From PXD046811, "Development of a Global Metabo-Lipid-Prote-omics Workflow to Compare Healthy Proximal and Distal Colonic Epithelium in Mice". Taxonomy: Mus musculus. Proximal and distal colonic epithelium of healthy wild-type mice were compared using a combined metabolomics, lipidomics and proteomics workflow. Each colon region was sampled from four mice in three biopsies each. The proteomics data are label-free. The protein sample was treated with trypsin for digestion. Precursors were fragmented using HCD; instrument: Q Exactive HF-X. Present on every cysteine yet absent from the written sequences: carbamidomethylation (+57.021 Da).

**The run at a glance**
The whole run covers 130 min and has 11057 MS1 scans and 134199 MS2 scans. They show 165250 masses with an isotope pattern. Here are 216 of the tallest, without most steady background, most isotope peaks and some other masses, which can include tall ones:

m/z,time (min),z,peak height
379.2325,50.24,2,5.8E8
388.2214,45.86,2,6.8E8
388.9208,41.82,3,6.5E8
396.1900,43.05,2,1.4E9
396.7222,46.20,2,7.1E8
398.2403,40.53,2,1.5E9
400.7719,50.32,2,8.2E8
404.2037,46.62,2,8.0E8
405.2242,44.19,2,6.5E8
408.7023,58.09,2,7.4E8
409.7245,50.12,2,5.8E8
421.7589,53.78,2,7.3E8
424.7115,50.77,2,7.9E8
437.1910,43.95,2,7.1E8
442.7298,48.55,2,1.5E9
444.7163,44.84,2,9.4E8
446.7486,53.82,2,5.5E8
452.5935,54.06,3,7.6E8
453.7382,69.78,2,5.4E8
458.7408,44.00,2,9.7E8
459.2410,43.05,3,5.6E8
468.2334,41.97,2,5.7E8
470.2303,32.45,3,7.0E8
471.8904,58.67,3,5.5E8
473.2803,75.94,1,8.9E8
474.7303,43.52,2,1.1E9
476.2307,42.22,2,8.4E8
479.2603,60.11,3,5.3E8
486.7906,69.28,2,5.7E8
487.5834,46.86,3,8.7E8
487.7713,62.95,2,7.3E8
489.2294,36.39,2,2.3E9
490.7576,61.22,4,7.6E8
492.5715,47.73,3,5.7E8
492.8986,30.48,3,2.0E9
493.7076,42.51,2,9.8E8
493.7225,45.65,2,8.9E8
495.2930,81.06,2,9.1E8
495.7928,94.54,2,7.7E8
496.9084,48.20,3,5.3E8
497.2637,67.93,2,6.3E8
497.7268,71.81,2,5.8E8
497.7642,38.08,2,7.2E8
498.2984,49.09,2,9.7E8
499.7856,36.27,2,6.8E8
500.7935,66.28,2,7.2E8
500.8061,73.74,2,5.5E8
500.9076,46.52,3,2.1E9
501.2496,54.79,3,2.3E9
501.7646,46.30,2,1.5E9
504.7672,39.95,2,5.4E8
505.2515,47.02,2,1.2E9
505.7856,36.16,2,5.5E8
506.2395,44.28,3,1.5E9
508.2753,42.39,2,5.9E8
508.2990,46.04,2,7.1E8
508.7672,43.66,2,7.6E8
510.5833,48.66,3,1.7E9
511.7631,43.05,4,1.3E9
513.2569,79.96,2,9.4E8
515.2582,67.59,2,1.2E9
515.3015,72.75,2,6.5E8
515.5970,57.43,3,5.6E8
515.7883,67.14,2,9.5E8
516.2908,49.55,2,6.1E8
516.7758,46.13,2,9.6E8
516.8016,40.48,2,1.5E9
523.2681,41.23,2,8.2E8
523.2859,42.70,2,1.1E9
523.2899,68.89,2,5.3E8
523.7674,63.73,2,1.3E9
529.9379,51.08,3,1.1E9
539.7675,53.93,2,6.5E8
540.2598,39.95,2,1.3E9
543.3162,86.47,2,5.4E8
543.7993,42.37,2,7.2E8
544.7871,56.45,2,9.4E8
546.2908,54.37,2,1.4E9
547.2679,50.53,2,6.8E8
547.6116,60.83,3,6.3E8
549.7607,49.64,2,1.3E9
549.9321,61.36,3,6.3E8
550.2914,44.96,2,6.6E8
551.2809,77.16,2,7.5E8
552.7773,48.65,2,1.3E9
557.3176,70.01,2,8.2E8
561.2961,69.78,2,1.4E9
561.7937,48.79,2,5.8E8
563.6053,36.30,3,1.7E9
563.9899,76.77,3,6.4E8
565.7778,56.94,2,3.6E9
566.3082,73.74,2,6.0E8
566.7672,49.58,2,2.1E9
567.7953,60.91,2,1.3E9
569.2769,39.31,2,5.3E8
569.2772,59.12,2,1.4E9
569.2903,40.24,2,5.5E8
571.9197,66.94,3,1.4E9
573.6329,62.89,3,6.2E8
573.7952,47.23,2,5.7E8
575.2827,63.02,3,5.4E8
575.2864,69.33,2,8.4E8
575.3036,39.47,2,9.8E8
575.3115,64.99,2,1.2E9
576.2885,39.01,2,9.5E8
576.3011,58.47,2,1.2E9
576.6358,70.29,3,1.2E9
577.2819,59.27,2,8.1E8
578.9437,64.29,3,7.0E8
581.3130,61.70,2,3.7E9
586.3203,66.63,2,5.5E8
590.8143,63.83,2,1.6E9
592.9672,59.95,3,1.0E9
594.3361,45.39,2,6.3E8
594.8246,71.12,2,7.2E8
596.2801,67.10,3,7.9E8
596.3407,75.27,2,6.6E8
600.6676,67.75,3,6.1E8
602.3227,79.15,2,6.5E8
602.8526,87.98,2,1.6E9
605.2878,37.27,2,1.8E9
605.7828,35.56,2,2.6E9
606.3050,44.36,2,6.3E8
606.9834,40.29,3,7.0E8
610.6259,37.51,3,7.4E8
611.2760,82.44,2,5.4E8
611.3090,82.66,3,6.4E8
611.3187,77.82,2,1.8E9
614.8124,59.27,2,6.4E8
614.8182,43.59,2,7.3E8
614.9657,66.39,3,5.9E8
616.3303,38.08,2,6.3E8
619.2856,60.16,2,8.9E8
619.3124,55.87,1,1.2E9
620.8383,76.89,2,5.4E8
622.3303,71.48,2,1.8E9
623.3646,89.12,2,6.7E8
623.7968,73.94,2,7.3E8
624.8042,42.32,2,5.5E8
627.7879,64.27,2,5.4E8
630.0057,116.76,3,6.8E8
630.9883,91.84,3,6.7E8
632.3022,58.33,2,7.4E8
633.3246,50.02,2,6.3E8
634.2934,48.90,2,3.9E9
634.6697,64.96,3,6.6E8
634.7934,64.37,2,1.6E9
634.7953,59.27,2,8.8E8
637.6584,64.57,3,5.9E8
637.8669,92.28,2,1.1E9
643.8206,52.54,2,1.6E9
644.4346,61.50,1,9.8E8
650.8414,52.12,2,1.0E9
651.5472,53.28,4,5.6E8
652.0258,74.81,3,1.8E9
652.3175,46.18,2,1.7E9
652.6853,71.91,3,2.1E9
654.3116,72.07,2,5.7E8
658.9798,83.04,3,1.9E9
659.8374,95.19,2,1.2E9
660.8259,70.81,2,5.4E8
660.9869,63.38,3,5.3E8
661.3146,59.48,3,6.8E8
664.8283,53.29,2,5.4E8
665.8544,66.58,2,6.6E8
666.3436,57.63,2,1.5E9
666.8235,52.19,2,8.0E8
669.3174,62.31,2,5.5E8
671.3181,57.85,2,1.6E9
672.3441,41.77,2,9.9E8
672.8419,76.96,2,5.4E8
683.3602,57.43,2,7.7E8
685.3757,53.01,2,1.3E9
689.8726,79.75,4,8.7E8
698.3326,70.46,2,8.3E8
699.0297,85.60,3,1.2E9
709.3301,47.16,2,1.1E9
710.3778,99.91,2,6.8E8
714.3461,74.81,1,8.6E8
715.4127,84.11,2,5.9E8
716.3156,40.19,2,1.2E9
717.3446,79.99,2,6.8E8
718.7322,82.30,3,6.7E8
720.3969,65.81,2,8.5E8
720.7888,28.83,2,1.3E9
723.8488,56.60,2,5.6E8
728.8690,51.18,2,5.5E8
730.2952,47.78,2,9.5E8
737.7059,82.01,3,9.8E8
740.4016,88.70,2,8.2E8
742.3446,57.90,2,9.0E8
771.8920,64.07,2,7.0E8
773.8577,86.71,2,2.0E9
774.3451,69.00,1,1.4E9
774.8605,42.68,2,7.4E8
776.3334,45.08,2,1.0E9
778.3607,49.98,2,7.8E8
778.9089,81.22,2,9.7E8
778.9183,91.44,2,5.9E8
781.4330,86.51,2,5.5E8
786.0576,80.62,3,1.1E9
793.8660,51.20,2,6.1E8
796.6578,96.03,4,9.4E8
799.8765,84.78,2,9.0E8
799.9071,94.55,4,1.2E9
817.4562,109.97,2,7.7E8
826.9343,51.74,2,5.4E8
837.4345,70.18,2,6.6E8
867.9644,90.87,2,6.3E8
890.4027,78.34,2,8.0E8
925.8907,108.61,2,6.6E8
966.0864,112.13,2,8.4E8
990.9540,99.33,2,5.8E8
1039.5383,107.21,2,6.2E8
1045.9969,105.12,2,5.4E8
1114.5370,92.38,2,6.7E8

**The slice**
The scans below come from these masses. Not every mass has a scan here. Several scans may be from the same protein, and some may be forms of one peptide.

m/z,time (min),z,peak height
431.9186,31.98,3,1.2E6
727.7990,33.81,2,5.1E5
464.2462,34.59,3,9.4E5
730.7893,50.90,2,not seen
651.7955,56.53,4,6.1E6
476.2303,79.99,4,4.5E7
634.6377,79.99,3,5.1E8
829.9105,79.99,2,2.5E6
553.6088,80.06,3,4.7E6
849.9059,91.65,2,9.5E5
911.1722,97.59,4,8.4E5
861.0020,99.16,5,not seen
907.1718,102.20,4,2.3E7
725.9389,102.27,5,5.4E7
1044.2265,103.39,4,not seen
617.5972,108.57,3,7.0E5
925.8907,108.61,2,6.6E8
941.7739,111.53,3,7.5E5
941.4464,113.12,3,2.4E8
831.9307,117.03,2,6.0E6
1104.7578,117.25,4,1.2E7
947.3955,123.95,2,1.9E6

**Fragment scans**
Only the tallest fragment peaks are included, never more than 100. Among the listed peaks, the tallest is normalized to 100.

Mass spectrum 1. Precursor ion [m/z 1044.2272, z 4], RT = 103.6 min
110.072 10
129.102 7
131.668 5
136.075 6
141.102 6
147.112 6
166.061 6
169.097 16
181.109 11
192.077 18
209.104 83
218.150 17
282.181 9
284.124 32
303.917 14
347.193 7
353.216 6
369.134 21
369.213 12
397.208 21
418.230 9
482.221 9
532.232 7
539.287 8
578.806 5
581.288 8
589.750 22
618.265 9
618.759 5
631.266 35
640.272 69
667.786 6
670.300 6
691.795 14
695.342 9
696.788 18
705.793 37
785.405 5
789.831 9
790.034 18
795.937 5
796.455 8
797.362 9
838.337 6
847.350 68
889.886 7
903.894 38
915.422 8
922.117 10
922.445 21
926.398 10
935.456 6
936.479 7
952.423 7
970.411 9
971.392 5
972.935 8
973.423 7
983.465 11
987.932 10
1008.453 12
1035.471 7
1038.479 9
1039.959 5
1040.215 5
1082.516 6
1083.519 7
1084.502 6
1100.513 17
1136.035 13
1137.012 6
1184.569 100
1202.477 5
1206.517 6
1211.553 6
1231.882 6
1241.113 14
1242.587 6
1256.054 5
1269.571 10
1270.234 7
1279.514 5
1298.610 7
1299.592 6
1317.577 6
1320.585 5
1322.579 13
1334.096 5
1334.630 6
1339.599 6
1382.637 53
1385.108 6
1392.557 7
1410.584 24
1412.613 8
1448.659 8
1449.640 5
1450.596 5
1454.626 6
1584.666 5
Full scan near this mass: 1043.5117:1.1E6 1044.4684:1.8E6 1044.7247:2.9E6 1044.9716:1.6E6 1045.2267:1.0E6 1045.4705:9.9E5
Candidates:
1. AHCLSEVEHDTMPADLPAIAADFVEDQEVCKNYAEAK	99%
Matched peaks: H immonium 110.072, y1-H2O+ 129.102, Y immonium 136.075, internal PA-CO 141.102, y1+ 147.112, internal PA 169.097, a2+ 181.109, b2+ 209.104, y2+ 218.150, internal LPA 282.181, internal PAD 284.124, y3+ 347.193, internal PAIA 353.216, b3+ 369.134, internal PADL 397.208, y4+ 418.230, b4+ 482.221, b9++ 532.232, y5+ 581.288, b10++ 589.750, b11-H2O++ 631.266, b11++ 640.272, y6+ 695.342, b12-H2O++ 696.788, b12++ 705.793, b14++ 789.831, y21+++ 790.034, b7+ 797.362, b15-H2O++ 838.337, b15++ 847.350, b16++ 903.894, y15++ 915.422, y25+++ 922.117, y25+++ iso1 922.445, b8+ 926.398, b17++ 952.423, y16++ 972.935, y8+ 983.465, b18++ 987.932, y17++ 1008.453, b19-H2O++ 1035.471, precursor-NH3++++ 1039.959, precursor-NH3++++ iso1 1040.215, y9+ 1082.516, y29+++ 1083.519, y19++ 1100.513, y20++ 1136.035, y21++ 1184.569, y10+ 1211.553, y22++ 1241.113, b11+ 1279.514, y23++ 1298.610, y35+++ 1322.579, y25++ 1382.637, b12-H2O+ 1392.557, b12+ 1410.584

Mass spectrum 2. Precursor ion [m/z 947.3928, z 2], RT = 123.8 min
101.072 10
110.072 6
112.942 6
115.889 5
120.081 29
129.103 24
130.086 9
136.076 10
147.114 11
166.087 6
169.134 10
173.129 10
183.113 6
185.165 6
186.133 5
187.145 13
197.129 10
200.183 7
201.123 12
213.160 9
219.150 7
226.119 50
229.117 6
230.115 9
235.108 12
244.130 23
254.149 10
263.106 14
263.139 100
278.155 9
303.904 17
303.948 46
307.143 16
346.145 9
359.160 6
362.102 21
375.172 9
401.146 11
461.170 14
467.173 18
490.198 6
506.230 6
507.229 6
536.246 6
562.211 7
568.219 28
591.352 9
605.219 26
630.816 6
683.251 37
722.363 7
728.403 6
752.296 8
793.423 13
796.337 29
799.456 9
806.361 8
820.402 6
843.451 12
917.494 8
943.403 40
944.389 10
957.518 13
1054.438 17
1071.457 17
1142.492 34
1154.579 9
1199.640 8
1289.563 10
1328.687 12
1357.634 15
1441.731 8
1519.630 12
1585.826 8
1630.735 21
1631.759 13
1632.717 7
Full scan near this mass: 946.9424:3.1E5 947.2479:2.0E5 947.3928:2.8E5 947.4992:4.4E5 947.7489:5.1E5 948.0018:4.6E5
Candidates:
1. (+43.01)-TVMDDFAQFLDTCCK	90%
Matched peaks: Q immonium 101.072, F immonium 120.081, y1-H2O+ 129.103, y1-NH3+ 130.086, y1+ 147.114, b2-H2O+ 226.119, b2+ 244.130, y2+ 307.143, internal VMD 346.145, internal MDD 362.102, b3+ 375.172, internal VMDD 461.170, y3+ 467.173, b4+ 490.198, y4+ 568.219, b5+ 605.219, y5+ 683.251, b6+ 752.296, y6+ 796.337, y7+ 943.403, y8-NH3+ 1054.438, y8+ 1071.457, y9+ 1142.492, y10+ 1289.563, y12+ 1519.630

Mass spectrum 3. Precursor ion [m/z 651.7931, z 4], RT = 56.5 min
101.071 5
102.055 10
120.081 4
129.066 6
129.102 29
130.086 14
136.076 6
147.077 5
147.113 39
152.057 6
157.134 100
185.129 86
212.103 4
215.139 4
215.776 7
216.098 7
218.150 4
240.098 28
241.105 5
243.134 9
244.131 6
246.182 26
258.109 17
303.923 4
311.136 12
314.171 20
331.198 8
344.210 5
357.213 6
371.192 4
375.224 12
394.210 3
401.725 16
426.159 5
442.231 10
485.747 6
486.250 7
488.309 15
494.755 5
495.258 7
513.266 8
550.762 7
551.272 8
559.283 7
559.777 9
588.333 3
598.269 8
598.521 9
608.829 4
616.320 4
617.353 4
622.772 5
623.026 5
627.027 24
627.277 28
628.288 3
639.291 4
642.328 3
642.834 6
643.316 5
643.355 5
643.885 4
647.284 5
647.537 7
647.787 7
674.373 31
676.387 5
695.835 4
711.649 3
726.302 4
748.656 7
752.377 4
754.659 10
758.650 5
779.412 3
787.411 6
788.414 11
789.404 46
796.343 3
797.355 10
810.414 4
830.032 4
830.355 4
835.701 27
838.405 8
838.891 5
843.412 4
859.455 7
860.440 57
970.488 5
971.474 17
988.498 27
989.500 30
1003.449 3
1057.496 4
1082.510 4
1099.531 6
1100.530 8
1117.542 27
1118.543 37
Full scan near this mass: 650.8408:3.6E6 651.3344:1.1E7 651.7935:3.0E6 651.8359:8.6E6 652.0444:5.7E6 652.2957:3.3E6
Candidates:
1. VN(+0.98)KECCHGDLLECADDRAELAK	85%
2. VN(+0.98)KECCHGDLLCEADDRAELAK	5%
The order of two neighbouring residues is in doubt.
Matched peaks, assuming the first: E immonium 102.055, y1-H2O+ 129.102, y1-NH3+ 130.086, y1+ 147.113, y2+ 218.150, y6++ 344.210, y7++ 401.725, y9-H2O++ 485.747, y9-NH3++ 486.250, y9++ 494.755, y20++++ 598.269, y20++++ iso1 598.521, y21++++ 627.027, y21++++ iso1 627.277, y11++ 639.291, precursor-H2O++++ 647.284, precursor-NH3++++ 647.537, precursor-NH3++++ iso1 647.787, y12++ 695.835, y18+++ 711.649, y13++ 752.377, y19+++ 754.659, b19+++ 758.650, b20+++ 796.343, y20+++ 797.355, y21+++ 835.701, y15++ 838.405, y9-H2O+ 970.488, y9-NH3+ 971.474, y9+ 988.498, y9+ iso1 989.500

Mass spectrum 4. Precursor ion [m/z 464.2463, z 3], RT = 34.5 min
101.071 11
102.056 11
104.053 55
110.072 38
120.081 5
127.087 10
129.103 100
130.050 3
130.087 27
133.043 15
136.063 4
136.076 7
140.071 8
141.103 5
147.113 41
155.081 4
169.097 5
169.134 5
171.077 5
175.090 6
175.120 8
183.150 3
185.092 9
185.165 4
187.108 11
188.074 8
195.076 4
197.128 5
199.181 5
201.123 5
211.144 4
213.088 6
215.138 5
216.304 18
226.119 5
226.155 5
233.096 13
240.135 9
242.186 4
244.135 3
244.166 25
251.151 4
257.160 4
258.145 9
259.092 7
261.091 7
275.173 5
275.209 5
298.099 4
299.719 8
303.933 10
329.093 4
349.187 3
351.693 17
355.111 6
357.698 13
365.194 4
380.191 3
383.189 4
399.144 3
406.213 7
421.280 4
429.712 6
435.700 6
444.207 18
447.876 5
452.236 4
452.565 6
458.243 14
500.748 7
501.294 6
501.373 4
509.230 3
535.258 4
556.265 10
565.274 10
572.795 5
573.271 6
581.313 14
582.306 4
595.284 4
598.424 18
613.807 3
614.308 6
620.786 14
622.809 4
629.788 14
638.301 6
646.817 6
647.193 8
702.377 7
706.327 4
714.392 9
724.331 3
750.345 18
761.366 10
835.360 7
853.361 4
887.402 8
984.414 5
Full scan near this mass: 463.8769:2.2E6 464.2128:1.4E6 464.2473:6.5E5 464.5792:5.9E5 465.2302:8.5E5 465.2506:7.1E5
Candidates:
1. QTCCDKPLLKK	99%
Matched peaks: a1+ 101.071, y1-H2O+ 129.103, y1-NH3+ 130.087, C(cam) immonium 133.043, y1+ 147.113, b2-NH3+ 213.088, y2+ 275.209, y5++ 299.719, y7++ 421.280, precursor-H2O+++ 458.243, y8++ 501.294, y4+ 501.373, y9-NH3++ 572.795, y9++ 581.313, y5+ 598.424, b10-H2O++ 613.807, b10-NH3++ 614.308, b10++ 622.809, b5-H2O+ 647.193

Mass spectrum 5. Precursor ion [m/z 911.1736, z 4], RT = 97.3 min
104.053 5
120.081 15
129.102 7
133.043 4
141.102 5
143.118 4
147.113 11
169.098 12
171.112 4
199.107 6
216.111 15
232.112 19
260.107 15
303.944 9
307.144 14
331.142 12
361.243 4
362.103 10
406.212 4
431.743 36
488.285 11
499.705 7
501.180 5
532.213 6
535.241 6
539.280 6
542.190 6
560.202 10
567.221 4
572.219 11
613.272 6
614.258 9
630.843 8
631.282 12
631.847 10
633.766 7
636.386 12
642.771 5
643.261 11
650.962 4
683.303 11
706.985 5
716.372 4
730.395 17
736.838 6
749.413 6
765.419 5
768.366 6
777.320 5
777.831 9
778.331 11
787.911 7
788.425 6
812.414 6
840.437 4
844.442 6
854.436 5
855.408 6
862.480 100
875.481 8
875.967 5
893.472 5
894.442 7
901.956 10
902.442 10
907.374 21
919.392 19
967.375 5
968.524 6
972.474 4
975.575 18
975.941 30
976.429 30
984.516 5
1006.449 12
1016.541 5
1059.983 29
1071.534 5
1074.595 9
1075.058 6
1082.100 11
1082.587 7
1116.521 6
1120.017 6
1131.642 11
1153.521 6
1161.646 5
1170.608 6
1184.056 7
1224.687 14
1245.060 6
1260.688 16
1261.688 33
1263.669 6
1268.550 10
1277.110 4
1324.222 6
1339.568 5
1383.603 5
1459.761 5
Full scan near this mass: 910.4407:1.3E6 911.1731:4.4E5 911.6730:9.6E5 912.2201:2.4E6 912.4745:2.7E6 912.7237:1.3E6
Candidates:
1. KAHCLSEVEHDTM(+15.99)PADLPAIAADFVEDQEVCK	90%
Matched peaks: M immonium 104.053, F immonium 120.081, y1-H2O+ 129.102, C(cam) immonium 133.043, y1+ 147.113, y2+ 307.144, y3+ 406.212, internal PAIAAD 539.280, b16+++ 613.272, b17+++ 650.962, b18+++ 683.303, b19+++ 706.985, b21+++ 768.366, b13++ 777.831, y6+ 778.331, y16-NH3++ 894.442, y7+ 907.374, b16++ 919.392, b17++ 975.941, y8+ 1006.449, b19++ 1059.983, b20++ 1116.521, y9+ 1153.521, b23++ 1245.060, y10+ 1268.550, y11+ 1339.568
Apparently also in the isolation window: CVASNVYGM(+15.99)AQSVVNLSVHGPPTVSVLPEGPVHVK (4+), giving b2+ 260.107, b3+ 331.142, b6+ 631.282, y6+ 636.386, y7+ 765.419, y8+ 862.480, b13+ 1383.603

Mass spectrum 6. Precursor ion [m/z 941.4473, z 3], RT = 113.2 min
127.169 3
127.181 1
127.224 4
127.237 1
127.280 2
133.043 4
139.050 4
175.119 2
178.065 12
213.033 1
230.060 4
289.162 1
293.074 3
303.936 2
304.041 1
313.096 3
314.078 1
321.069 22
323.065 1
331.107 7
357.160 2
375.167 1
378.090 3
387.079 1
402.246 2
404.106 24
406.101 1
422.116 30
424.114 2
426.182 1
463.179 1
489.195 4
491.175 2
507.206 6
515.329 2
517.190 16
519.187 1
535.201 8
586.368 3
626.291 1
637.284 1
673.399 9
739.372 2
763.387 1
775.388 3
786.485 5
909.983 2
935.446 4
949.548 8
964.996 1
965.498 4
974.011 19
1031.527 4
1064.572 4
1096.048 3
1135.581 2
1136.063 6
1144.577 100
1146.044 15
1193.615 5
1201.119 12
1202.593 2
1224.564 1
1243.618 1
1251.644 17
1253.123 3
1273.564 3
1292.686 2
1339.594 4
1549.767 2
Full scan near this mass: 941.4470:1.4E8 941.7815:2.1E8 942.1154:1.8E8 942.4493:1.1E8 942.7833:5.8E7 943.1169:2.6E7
Candidates:
1. CCTLPEDQRLPCVEDYLSAILNR	99%
Matched peaks: a1+ 133.043, y1+ 175.119, y2+ 289.162, a2+ 293.074, b2+ 321.069, internal PCV 357.160, internal CTL 375.167, y3+ 402.246, b3-H2O+ 404.106, b3+ 422.116, a4+ 507.206, y4+ 515.329, b4-H2O+ 517.190, b4+ 535.201, y5+ 586.368, internal PEDQR 626.291, b10++ 637.284, y6+ 673.399, internal PEDQRL 739.372, y13++ 775.388, y7+ 786.485, y15++ 909.983, precursor-H2O+++ 935.446, y8+ 949.548, y16-H2O++ 964.996, y16-NH3++ 965.498, y16++ 974.011, y17++ 1031.527, y9+ 1064.572, y18++ 1096.048, y19-NH3++ 1136.063, y19++ 1144.577, y10+ 1193.615, y20++ 1201.119, y21++ 1251.644, b10+ 1273.564, y11+ 1292.686, y13+ 1549.767

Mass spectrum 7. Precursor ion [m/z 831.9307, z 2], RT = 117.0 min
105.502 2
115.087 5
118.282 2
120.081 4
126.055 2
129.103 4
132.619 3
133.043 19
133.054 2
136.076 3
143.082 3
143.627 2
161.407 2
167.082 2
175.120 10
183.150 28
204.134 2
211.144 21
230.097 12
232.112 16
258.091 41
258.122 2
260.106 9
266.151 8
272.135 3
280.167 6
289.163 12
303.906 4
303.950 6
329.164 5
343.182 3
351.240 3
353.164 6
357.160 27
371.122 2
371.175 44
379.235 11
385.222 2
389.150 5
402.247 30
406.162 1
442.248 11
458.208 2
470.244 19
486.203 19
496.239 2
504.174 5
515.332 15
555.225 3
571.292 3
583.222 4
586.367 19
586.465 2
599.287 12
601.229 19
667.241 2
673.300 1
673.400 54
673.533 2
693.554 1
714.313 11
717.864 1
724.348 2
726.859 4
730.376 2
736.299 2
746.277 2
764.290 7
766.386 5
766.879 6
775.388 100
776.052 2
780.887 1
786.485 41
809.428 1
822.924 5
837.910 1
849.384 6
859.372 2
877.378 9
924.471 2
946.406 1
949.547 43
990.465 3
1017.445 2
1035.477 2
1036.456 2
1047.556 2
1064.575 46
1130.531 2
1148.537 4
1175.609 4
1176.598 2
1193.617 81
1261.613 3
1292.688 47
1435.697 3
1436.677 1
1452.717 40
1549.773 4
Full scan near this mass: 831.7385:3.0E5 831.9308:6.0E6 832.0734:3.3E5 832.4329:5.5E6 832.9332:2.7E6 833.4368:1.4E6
Compared with scan 6, the neutral mass is about 1159.47 Da lighter. Recurring here: that scan's y6+, y7+, y8+, y9+, y10+, y11+, y13+ and y13++.
Candidates:
1. LPCVEDYLSAILNR	99%
Matched peaks: C(cam) immonium 133.043, Y immonium 136.076, y1+ 175.120, a2+ 183.150, b2+ 211.144, internal PC-CO 230.097, internal CV-CO 232.112, internal PC 258.091, internal CV 260.106, y2-NH3+ 272.135, y2+ 289.163, a3+ 343.182, b3-H2O+ 353.164, internal PCV 357.160, b3+ 371.175, y3-NH3+ 385.222, internal CVE 389.150, y3+ 402.247, a4+ 442.248, b4+ 470.244, internal PCVE 486.203, internal CVED 504.174, y4+ 515.332, a5+ 571.292, y5+ 586.367, b5+ 599.287, internal PCVED 601.229, y6+ 673.400, b6+ 714.313, y12-H2O++ 717.864, y12++ 726.859, internal PCVEDY 764.290, y13-H2O++ 766.386, y13-NH3++ 766.879, y13++ 775.388, y7+ 786.485, precursor-H2O++ 822.924, a7+ 849.384, b7-H2O+ 859.372, b7+ 877.378, y8+ 949.547, b8+ 990.465, y9-NH3+ 1047.556, y9+ 1064.575, b10-H2O+ 1130.531, b10+ 1148.537, y10-H2O+ 1175.609, y10-NH3+ 1176.598, y10+ 1193.617, b11+ 1261.613, y11+ 1292.688, y12-NH3+ 1435.697, y12+ 1452.717, y13+ 1549.773

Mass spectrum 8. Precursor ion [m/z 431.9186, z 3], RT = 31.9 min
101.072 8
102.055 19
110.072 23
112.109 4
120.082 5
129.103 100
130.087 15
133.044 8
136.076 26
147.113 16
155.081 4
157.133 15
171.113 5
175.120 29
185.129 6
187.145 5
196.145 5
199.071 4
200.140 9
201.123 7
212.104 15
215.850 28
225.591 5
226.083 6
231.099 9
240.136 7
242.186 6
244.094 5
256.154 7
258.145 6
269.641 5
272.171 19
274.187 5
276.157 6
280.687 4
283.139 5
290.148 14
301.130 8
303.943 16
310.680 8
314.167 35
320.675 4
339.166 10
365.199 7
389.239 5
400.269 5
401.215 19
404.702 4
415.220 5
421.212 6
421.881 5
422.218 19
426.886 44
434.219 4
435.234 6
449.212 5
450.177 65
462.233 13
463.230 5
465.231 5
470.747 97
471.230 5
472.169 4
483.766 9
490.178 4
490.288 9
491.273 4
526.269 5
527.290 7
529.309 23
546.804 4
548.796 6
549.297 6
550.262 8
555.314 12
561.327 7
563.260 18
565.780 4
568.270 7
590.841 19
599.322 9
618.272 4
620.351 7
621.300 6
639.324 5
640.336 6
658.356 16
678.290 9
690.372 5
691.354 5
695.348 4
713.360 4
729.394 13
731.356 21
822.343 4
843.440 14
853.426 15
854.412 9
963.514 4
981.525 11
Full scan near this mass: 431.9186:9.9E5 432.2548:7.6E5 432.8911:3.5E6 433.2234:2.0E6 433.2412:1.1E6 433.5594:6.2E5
Candidates:
1. LAKKYEATLEK	99%
Matched peaks: E immonium 102.055, y1-H2O+ 129.103, y1-NH3+ 130.087, Y immonium 136.076, y1+ 147.113, a2+ 157.133, b2+ 185.129, y2-H2O+ 258.145, y2+ 276.157, y3+ 389.239, y4+ 490.288, y8++ 491.273, y9-NH3++ 546.804, y9++ 555.314, y5+ 561.327, y10++ 590.841, y6+ 690.372, y7+ 853.426, y8-H2O+ 963.514, y8+ 981.525
Apparently also in the isolation window: LKTEGSDLCDR (3+), giving y1+ 175.120, b2+ 242.186, y2+ 290.148, y3+ 450.177, y4+ 563.260, y5+ 678.290, b7+ 731.356, y7+ 822.343

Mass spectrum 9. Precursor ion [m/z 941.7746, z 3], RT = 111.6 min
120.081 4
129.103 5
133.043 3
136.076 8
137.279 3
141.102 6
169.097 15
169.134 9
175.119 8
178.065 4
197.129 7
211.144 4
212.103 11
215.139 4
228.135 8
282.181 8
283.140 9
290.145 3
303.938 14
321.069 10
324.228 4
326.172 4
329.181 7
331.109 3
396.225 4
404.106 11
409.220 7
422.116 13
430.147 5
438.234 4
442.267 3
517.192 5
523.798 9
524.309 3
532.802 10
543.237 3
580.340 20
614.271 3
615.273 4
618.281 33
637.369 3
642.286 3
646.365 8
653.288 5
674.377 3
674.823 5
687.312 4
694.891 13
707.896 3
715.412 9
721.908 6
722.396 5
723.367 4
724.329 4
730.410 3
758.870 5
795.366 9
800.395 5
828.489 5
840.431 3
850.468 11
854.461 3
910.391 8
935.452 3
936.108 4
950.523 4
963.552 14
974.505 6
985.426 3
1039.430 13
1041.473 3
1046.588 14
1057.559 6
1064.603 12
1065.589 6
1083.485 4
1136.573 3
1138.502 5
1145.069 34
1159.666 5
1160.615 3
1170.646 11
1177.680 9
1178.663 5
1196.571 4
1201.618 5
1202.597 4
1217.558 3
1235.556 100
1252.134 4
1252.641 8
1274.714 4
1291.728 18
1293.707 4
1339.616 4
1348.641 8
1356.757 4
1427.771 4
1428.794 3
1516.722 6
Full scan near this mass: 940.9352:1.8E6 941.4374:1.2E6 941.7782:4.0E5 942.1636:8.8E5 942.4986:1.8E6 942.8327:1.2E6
Compared with scan 6, this peptide measures about 0.98 Da heavier. Shared peaks include scan 6's b2+, b3+ and y1+. Moved by the same mass, divided by the ion's charge: scan 6's y2+ to 290.145, y6+ to 674.377, y8+ to 950.523, y16++ to 974.505, y19++ to 1145.069.
Candidates:
1. CCTLPEDQRLPCVEDYLSAILN(+0.98)R	90%
Matched peaks: a1+ 133.043, Y immonium 136.076, y1+ 175.119, y2+ 290.145, b2+ 321.069, y6-NH3++ 329.181, b3-H2O+ 404.106, b3+ 422.116, b4-H2O+ 517.192, y6+ 674.377, precursor-NH3+++ 936.108, y8+ 950.523, y16++ 974.505, y19++ 1145.069, y20++ 1201.618, y21++ 1252.134, y21++ iso1 1252.641

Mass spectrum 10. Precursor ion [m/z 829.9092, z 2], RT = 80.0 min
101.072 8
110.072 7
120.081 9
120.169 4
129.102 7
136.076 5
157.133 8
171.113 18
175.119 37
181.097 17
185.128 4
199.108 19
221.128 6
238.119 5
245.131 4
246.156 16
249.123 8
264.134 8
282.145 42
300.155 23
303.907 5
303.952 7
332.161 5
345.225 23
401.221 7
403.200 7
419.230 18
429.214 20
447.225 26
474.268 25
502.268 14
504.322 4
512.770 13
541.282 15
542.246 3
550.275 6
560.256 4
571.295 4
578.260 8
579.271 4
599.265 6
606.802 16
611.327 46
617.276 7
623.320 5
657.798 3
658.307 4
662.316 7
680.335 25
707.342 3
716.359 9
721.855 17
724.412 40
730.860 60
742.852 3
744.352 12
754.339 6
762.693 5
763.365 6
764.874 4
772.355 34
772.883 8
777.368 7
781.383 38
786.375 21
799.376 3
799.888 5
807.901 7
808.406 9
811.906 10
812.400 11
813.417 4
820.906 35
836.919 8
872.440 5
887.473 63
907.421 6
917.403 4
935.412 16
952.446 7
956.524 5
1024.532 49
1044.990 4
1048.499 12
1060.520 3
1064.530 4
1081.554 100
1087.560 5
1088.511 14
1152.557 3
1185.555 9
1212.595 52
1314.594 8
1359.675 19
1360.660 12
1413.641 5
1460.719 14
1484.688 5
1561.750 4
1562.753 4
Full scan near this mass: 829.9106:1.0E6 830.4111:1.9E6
Candidates:
1. PTTFMGHYLHEVAR	99%
Matched peaks: H immonium 110.072, F immonium 120.081, Y immonium 136.076, a2+ 171.113, y1+ 175.119, b2-H2O+ 181.097, b2+ 199.108, internal TF-CO 221.128, y2+ 246.156, internal TF 249.123, b3-H2O+ 282.145, b3+ 300.155, y3+ 345.225, a4+ 419.230, b4-H2O+ 429.214, b4+ 447.225, y4+ 474.268, y8++ 512.770, y9++ 541.282, b5-H2O+ 560.256, b5+ 578.260, y10++ 606.802, y5+ 611.327, b6-H2O+ 617.276, b11++ 657.798, y11++ 680.335, b12++ 707.342, y12-H2O++ 721.855, y6+ 724.412, y12++ 730.860, b13++ 742.852, b7-H2O+ 754.339, y13++ 781.383, precursor-H2O++ 820.906, y7+ 887.473, b8-H2O+ 917.403, b8+ 935.412, y8+ 1024.532, b9+ 1048.499, y9-NH3+ 1064.530, y9+ 1081.554, b10+ 1185.555, y10+ 1212.595, b11+ 1314.594, y11+ 1359.675, y12+ 1460.719, b13+ 1484.688, y13+ 1561.750, y13+ iso1 1562.753

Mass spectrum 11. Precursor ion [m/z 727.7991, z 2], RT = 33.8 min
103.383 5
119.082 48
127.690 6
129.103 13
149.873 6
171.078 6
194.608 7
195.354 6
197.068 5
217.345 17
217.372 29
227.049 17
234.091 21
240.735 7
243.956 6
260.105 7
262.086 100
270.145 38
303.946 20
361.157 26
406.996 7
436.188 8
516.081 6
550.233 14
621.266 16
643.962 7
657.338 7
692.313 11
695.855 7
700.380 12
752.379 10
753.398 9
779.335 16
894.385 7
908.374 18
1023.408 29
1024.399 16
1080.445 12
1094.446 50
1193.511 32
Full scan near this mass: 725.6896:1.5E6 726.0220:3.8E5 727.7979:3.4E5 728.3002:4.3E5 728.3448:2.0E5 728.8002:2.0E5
Candidates: no peptide assigned

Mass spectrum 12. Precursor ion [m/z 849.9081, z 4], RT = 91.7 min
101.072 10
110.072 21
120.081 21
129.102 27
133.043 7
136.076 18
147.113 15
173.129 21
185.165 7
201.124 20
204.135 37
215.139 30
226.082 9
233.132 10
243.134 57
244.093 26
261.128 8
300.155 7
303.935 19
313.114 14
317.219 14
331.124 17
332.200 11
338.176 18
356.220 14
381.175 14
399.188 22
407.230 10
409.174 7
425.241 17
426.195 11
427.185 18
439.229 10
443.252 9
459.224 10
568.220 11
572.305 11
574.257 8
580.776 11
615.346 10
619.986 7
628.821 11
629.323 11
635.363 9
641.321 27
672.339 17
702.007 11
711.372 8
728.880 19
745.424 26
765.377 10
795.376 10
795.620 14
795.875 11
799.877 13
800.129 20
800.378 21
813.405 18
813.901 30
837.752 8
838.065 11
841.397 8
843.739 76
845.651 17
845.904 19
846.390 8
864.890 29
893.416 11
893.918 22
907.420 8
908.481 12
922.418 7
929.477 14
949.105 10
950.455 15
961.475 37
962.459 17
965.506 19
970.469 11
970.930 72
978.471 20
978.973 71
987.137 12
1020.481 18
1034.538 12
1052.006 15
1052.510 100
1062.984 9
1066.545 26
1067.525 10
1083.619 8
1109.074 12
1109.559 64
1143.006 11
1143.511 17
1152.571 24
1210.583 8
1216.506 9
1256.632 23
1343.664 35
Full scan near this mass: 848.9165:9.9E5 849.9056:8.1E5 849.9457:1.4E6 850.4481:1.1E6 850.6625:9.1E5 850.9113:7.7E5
Candidates:
1. SLHTLFGDKLCAIPN(+0.98)LRENYGELADCCTK	75%
2. SLHTLFGDKLCAIPNLREN(+0.98)YGELADCCTK	10%
The doubt is over which residue is modified.
Matched peaks, assuming the first: H immonium 110.072, F immonium 120.081, y1-H2O+ 129.102, C(cam) immonium 133.043, Y immonium 136.076, y1+ 147.113, a2+ 173.129, b2+ 201.124, internal GEL 300.155, b3+ 338.176, b4+ 439.229, y4+ 568.220, b12++ 672.339, b13++ 728.880, y27++++ 799.877, y27++++ iso1 800.129, y27++++ iso2 800.378, precursor-NH3++++ 845.651, precursor-NH3++++ iso1 845.904, y14++ 864.890, y15++ 922.418, y24+++ 949.105, y16++ 970.930, y26+++ 1020.481, y18++ 1062.984, y19++ 1143.006, y19++ iso1 1143.511, y10+ 1216.506, b22-H2O++ 1256.632, b12+ 1343.664

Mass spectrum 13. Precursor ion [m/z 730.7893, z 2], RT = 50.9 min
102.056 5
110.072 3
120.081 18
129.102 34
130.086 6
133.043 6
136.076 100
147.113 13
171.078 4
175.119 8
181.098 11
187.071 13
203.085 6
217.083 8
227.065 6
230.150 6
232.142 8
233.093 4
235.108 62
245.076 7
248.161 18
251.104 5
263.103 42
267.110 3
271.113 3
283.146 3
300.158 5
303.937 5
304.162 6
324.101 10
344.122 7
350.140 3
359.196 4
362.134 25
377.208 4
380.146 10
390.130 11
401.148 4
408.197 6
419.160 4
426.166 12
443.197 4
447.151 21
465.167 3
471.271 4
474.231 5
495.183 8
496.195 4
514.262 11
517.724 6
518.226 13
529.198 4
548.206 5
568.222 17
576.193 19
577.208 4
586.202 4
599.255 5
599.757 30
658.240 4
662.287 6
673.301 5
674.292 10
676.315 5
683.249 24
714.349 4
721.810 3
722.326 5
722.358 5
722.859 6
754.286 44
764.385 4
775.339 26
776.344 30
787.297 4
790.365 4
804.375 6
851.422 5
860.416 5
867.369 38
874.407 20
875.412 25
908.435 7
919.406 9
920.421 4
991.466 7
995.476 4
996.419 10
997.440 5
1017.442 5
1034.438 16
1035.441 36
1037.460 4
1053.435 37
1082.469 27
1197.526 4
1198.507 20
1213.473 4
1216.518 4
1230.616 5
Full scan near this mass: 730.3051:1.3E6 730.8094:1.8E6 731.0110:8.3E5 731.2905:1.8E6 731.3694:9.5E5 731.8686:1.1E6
Candidates:
1. EN(+0.98)YGELADCCTK	98%
Matched peaks: a1+ 102.056, y1-H2O+ 129.102, y1-NH3+ 130.086, C(cam) immonium 133.043, Y immonium 136.076, y1+ 147.113, internal GE 187.071, a2+ 217.083, b2-H2O+ 227.065, y2-H2O+ 230.150, b2+ 245.076, y2+ 248.161, internal GEL 300.158, a3+ 380.146, b3-H2O+ 390.130, b4-H2O+ 447.151, b4+ 465.167, y4+ 568.222, b5-H2O+ 576.193, y5+ 683.249, y6+ 754.286, y7+ 867.369, y8+ 996.419, y9+ 1053.435

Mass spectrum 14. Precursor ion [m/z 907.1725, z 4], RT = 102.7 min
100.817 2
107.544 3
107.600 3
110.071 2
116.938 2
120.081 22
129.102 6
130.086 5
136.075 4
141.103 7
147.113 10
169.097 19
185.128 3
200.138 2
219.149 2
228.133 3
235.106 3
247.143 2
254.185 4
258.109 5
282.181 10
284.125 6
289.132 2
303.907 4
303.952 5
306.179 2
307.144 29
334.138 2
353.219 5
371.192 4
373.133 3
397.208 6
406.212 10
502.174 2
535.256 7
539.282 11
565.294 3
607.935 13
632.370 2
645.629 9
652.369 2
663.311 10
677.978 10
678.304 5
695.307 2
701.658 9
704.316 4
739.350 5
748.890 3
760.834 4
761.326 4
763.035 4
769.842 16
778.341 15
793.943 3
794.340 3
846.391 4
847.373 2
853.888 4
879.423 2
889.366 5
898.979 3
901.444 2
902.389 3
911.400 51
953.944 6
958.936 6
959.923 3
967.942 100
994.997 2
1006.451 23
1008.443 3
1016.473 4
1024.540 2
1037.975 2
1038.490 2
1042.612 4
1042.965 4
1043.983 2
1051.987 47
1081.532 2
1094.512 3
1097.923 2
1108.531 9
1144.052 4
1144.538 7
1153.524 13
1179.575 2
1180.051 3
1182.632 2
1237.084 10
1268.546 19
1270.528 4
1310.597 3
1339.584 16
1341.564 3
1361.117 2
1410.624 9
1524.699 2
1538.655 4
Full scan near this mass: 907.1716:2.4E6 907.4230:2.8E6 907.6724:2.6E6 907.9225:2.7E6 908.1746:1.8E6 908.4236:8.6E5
Compared with scan 5, this peptide measures about 16.00 Da lighter. Shared peaks include scan 5's y1+, y2+, y3+, y6+, y8+, y9+, y10+ and y11+. Moved by the same mass, divided by the ion's charge: that scan's b13++ to 769.842, b16++ to 911.400, b16+++ to 607.935, b17++ to 967.942, b17+++ to 645.629.
Candidates:
1. KAHCLSEVEHDTMPADLPAIAADFVEDQEVCK	99%
Matched peaks: H immonium 110.071, F immonium 120.081, y1-H2O+ 129.102, y1-NH3+ 130.086, internal PA-CO 141.103, y1+ 147.113, internal PA 169.097, internal AI 185.128, b2+ 200.138, internal FV-CO 219.149, internal FV 247.143, internal QE 258.109, internal LPA 282.181, internal PAD 284.125, y2-H2O+ 289.132, y2+ 307.144, internal ADF 334.138, internal PAIA 353.219, internal IAAD 371.192, internal EDQ 373.133, internal PADL 397.208, y3+ 406.212, y4+ 535.256, internal PAIAAD 539.282, b16+++ 607.935, b17+++ 645.629, y5+ 663.311, b18+++ 677.978, b12-H2O++ 695.307, b19+++ 701.658, b12++ 704.316, b20+++ 739.350, b13-H2O++ 760.834, b21+++ 763.035, b13++ 769.842, y6+ 778.341, y15++ 846.391, b15++ 853.888, y7-H2O+ 889.366, b16-H2O++ 902.389, b16++ 911.400, b17-H2O++ 958.936, b17++ 967.942, y8+ 1006.451, b18++ 1016.473, b19++ 1051.987, b20++ 1108.531, b21++ 1144.052, y9+ 1153.524, b22++ 1179.575, b23++ 1237.084, y10+ 1268.546, y11+ 1339.584, y12+ 1410.624

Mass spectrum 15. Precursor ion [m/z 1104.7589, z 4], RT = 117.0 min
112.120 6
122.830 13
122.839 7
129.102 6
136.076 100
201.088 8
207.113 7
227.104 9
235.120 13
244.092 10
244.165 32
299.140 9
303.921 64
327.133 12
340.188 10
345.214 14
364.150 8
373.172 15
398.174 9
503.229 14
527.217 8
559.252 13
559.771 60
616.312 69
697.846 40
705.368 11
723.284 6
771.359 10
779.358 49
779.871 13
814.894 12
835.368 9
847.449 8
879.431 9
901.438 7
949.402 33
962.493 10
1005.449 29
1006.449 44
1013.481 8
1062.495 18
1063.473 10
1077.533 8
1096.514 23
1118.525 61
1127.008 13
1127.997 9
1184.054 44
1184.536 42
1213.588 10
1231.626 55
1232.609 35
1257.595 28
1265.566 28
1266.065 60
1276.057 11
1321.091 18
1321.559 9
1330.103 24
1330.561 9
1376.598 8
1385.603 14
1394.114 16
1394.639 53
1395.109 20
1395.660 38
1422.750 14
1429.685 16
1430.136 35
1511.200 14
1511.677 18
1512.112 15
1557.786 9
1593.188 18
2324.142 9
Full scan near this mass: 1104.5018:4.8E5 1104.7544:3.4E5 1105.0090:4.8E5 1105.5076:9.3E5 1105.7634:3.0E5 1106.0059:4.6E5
Candidates:
1. HPYFYAPELLYYAEQYN(+0.98)EILTQCCAEADKESCLTPK	85%
2. HPYFYAPELLYYAEQYNEILTQCCAEADKESCLTPK via the M+1 peak	10%
The extra dalton could be deamidation or an isotope peak.
Matched peaks, assuming the first: y1-H2O+ 129.102, Y immonium 136.076, internal AE 201.088, internal PE 227.104, b2+ 235.120, y2+ 244.165, internal YY-CO 299.140, internal YY 327.133, internal PEL 340.188, y3+ 345.214, internal YAE 364.150, internal DKE 373.172, internal YYA 398.174, b8++ 503.229, internal YYAE 527.217, b9++ 559.771, b10++ 616.312, b11++ 697.846, y6+ 705.368, b6+ 779.358, b13++ 814.894, b14++ 879.431, y16++ 949.402, y8+ 962.493, b8+ 1005.449, y18++ 1062.495, y9+ 1077.533, b9+ 1118.525, y19++ 1127.008, y20++ 1184.536, b10-H2O+ 1213.588, b10+ 1231.626, y21++ 1266.065, y22-H2O++ 1321.091, y22-NH3++ 1321.559, y22++ 1330.103, y23-H2O++ 1385.603, y34+++ 1394.639, y24++ 1430.136, y25++ 1511.677, y26++ 1593.188

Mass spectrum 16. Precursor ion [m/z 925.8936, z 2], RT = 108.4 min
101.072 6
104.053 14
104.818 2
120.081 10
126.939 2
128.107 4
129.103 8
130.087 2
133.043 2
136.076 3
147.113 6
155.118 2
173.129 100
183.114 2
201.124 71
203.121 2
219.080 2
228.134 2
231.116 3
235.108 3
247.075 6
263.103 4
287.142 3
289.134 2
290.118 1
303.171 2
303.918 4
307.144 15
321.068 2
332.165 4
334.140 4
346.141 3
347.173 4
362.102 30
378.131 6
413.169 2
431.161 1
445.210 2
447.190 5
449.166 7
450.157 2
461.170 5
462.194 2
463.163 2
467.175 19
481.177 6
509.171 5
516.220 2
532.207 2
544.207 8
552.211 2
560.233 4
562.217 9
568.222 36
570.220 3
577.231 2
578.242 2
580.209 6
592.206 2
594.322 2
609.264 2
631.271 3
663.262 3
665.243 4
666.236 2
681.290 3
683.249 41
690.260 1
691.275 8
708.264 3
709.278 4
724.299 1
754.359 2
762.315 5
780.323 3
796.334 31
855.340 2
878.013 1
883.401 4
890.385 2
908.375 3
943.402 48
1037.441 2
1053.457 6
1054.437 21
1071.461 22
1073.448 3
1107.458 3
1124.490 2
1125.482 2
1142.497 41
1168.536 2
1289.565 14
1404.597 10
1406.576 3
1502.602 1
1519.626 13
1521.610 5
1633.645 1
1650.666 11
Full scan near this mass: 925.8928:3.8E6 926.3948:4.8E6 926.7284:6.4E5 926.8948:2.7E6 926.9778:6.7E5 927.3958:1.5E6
Compared with scan 2, the neutral mass is about 43.00 Da lighter. The peaks in common include that scan's y4+, y5+, y6+, y7+, y8+, y9+, y10+ and y12+. Shifted by that mass: that scan's b3+ to 332.165, b4+ to 447.190, b5+ to 562.217.
Candidates:
1. TVMDDFAQFLDTCCK	99%
Matched peaks: Q immonium 101.072, M immonium 104.053, F immonium 120.081, y1-H2O+ 129.103, y1-NH3+ 130.087, C(cam) immonium 133.043, y1+ 147.113, a2+ 173.129, b2-H2O+ 183.114, b2+ 201.124, internal VM-CO 203.121, internal MD-CO 219.080, internal VM 231.116, internal DF-CO 235.108, internal MD 247.075, internal DF 263.103, y2-H2O+ 289.134, y2-NH3+ 290.118, y2+ 307.144, internal CC 321.068, b3+ 332.165, internal DFA 334.140, internal VMD 346.141, internal FAQ 347.173, internal MDD 362.102, internal DDF 378.131, b4+ 447.190, y3-H2O+ 449.166, internal VMDD 461.170, y3+ 467.175, internal MDDF 509.171, b5-H2O+ 544.207, b5+ 562.217, y4+ 568.222, y5-H2O+ 665.243, y5+ 683.249, b6-H2O+ 691.275, b7-H2O+ 762.315, b7+ 780.323, y6+ 796.334, b8+ 908.375, y7+ 943.402, b9-H2O+ 1037.441, y8-H2O+ 1053.457, y8-NH3+ 1054.437, y8+ 1071.461, y9-H2O+ 1124.490, y9+ 1142.497, b10+ 1168.536, y10+ 1289.565, y11+ 1404.597, y12-NH3+ 1502.602, y12+ 1519.626, y13-NH3+ 1633.645, y13+ 1650.666

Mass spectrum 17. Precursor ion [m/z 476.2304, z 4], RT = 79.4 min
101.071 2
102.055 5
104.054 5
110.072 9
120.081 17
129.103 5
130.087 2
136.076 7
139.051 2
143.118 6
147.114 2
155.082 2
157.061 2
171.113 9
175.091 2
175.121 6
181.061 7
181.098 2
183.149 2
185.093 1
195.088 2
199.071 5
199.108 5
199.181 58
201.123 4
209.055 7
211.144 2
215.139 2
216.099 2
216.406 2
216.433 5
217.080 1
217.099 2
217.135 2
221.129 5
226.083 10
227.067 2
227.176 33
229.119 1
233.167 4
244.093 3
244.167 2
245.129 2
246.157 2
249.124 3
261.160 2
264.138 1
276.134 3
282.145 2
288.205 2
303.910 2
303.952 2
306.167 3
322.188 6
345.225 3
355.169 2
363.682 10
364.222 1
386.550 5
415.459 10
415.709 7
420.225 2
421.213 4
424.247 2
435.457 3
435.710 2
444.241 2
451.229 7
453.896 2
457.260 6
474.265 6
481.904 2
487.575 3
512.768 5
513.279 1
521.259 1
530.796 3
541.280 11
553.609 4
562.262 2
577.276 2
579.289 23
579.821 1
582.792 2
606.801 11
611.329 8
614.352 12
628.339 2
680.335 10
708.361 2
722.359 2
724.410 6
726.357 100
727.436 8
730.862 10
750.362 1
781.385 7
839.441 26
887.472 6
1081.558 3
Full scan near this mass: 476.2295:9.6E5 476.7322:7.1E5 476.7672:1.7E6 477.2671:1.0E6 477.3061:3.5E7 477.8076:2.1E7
Relative to scan 10, the neutral mass is about 243.09 Da heavier. The two peak together, so the shorter may have broken off the longer in the ion source. Recurring here: that scan's y7+, y8++, y9+, y9++, y10++, y11++, y12++ and y13++.
Candidates:
1. ENPTTFMGHYLHEVAR	99%
Matched peaks: a1+ 102.055, M immonium 104.054, H immonium 110.072, F immonium 120.081, Y immonium 136.076, y1+ 175.121, a2+ 216.099, b2-H2O+ 226.083, b2-NH3+ 227.067, b2+ 244.093, y2+ 246.157, y5++ 306.167, y3+ 345.225, y14++++ 415.459, y14++++ iso1 415.709, y7++ 444.241, y11+++ 453.896, y4+ 474.265, y12+++ 487.575, y8++ 512.768, y13+++ 521.259, y9++ 541.280, y14+++ 553.609, y10++ 606.801, y5+ 611.329, y11++ 680.335, y6+ 724.410, y12++ 730.862, y13++ 781.385, y7+ 887.472, y9+ 1081.558

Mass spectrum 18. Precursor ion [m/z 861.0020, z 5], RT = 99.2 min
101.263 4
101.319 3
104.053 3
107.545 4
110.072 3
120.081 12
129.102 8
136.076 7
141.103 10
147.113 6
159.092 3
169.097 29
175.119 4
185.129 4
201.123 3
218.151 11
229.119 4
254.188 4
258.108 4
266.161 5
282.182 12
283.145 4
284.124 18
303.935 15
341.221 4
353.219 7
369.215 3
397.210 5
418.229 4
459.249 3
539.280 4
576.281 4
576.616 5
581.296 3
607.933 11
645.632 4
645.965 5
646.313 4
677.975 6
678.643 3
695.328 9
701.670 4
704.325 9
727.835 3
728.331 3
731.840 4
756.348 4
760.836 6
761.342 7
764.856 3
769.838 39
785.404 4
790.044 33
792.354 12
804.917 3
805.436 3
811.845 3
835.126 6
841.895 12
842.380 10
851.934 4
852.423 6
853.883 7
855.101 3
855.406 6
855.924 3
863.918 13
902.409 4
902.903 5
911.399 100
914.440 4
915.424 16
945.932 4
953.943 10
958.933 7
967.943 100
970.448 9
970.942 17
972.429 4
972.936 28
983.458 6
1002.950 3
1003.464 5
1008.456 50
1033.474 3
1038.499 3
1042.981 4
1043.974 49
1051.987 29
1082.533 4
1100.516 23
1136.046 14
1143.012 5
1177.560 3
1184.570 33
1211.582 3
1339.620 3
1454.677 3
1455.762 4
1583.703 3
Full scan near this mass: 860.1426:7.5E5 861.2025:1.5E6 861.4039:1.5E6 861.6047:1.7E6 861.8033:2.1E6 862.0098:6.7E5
Candidates: unidentified

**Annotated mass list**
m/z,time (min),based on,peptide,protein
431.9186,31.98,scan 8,LAKKYEATLEK,Alb
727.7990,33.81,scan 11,unknown,-
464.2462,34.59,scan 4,QTCCDKPLLKK,Alb
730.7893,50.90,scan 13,EN(+0.98)YGELADCCTK,Alb
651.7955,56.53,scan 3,VN(+0.98)KECCHGDLLECADDRAELAK,Alb
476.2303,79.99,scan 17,ENPTTFMGHYLHEVAR,Alb
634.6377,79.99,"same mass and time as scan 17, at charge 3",ENPTTFMGHYLHEVAR,Alb
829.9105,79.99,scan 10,PTTFMGHYLHEVAR,Alb
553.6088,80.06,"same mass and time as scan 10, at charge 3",PTTFMGHYLHEVAR,Alb
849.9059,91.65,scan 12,SLHTLFGDKLCAIPN(+0.98)LRENYGELADCCTK (site uncertain),Alb
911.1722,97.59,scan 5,KAHCLSEVEHDTM(+15.99)PADLPAIAADFVEDQEVCK,Alb
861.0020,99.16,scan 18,unknown,-
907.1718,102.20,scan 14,KAHCLSEVEHDTMPADLPAIAADFVEDQEVCK,Alb
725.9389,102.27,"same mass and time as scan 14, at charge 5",KAHCLSEVEHDTMPADLPAIAADFVEDQEVCK,Alb
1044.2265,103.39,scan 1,AHCLSEVEHDTMPADLPAIAADFVEDQEVCKNYAEAK,Alb
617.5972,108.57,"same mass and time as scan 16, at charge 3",TVMDDFAQFLDTCCK,Alb
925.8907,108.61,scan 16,TVMDDFAQFLDTCCK,Alb
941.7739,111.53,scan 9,CCTLPEDQRLPCVEDYLSAILN(+0.98)R,Alb
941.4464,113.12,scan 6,CCTLPEDQRLPCVEDYLSAILNR,Alb
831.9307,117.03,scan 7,LPCVEDYLSAILNR,Alb
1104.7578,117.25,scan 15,HPYFYAPELLYYAEQYN(+0.98)EILTQCCAEADKESCLTPK,Alb
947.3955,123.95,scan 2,(+43.01)-TVMDDFAQFLDTCCK,Alb

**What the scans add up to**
- Scans 1, 2, 3, 4, 5, 6, 7, 8, 9, 10, 12, 13, 14, 15, 16 and 17: 13 peptides of Albumin (Alb, P07724). These scans cover residues 89-117, 153-168, 170-205, 265-286, 300-347, 373-383, 461-483 and 570-584 of its 608 residues.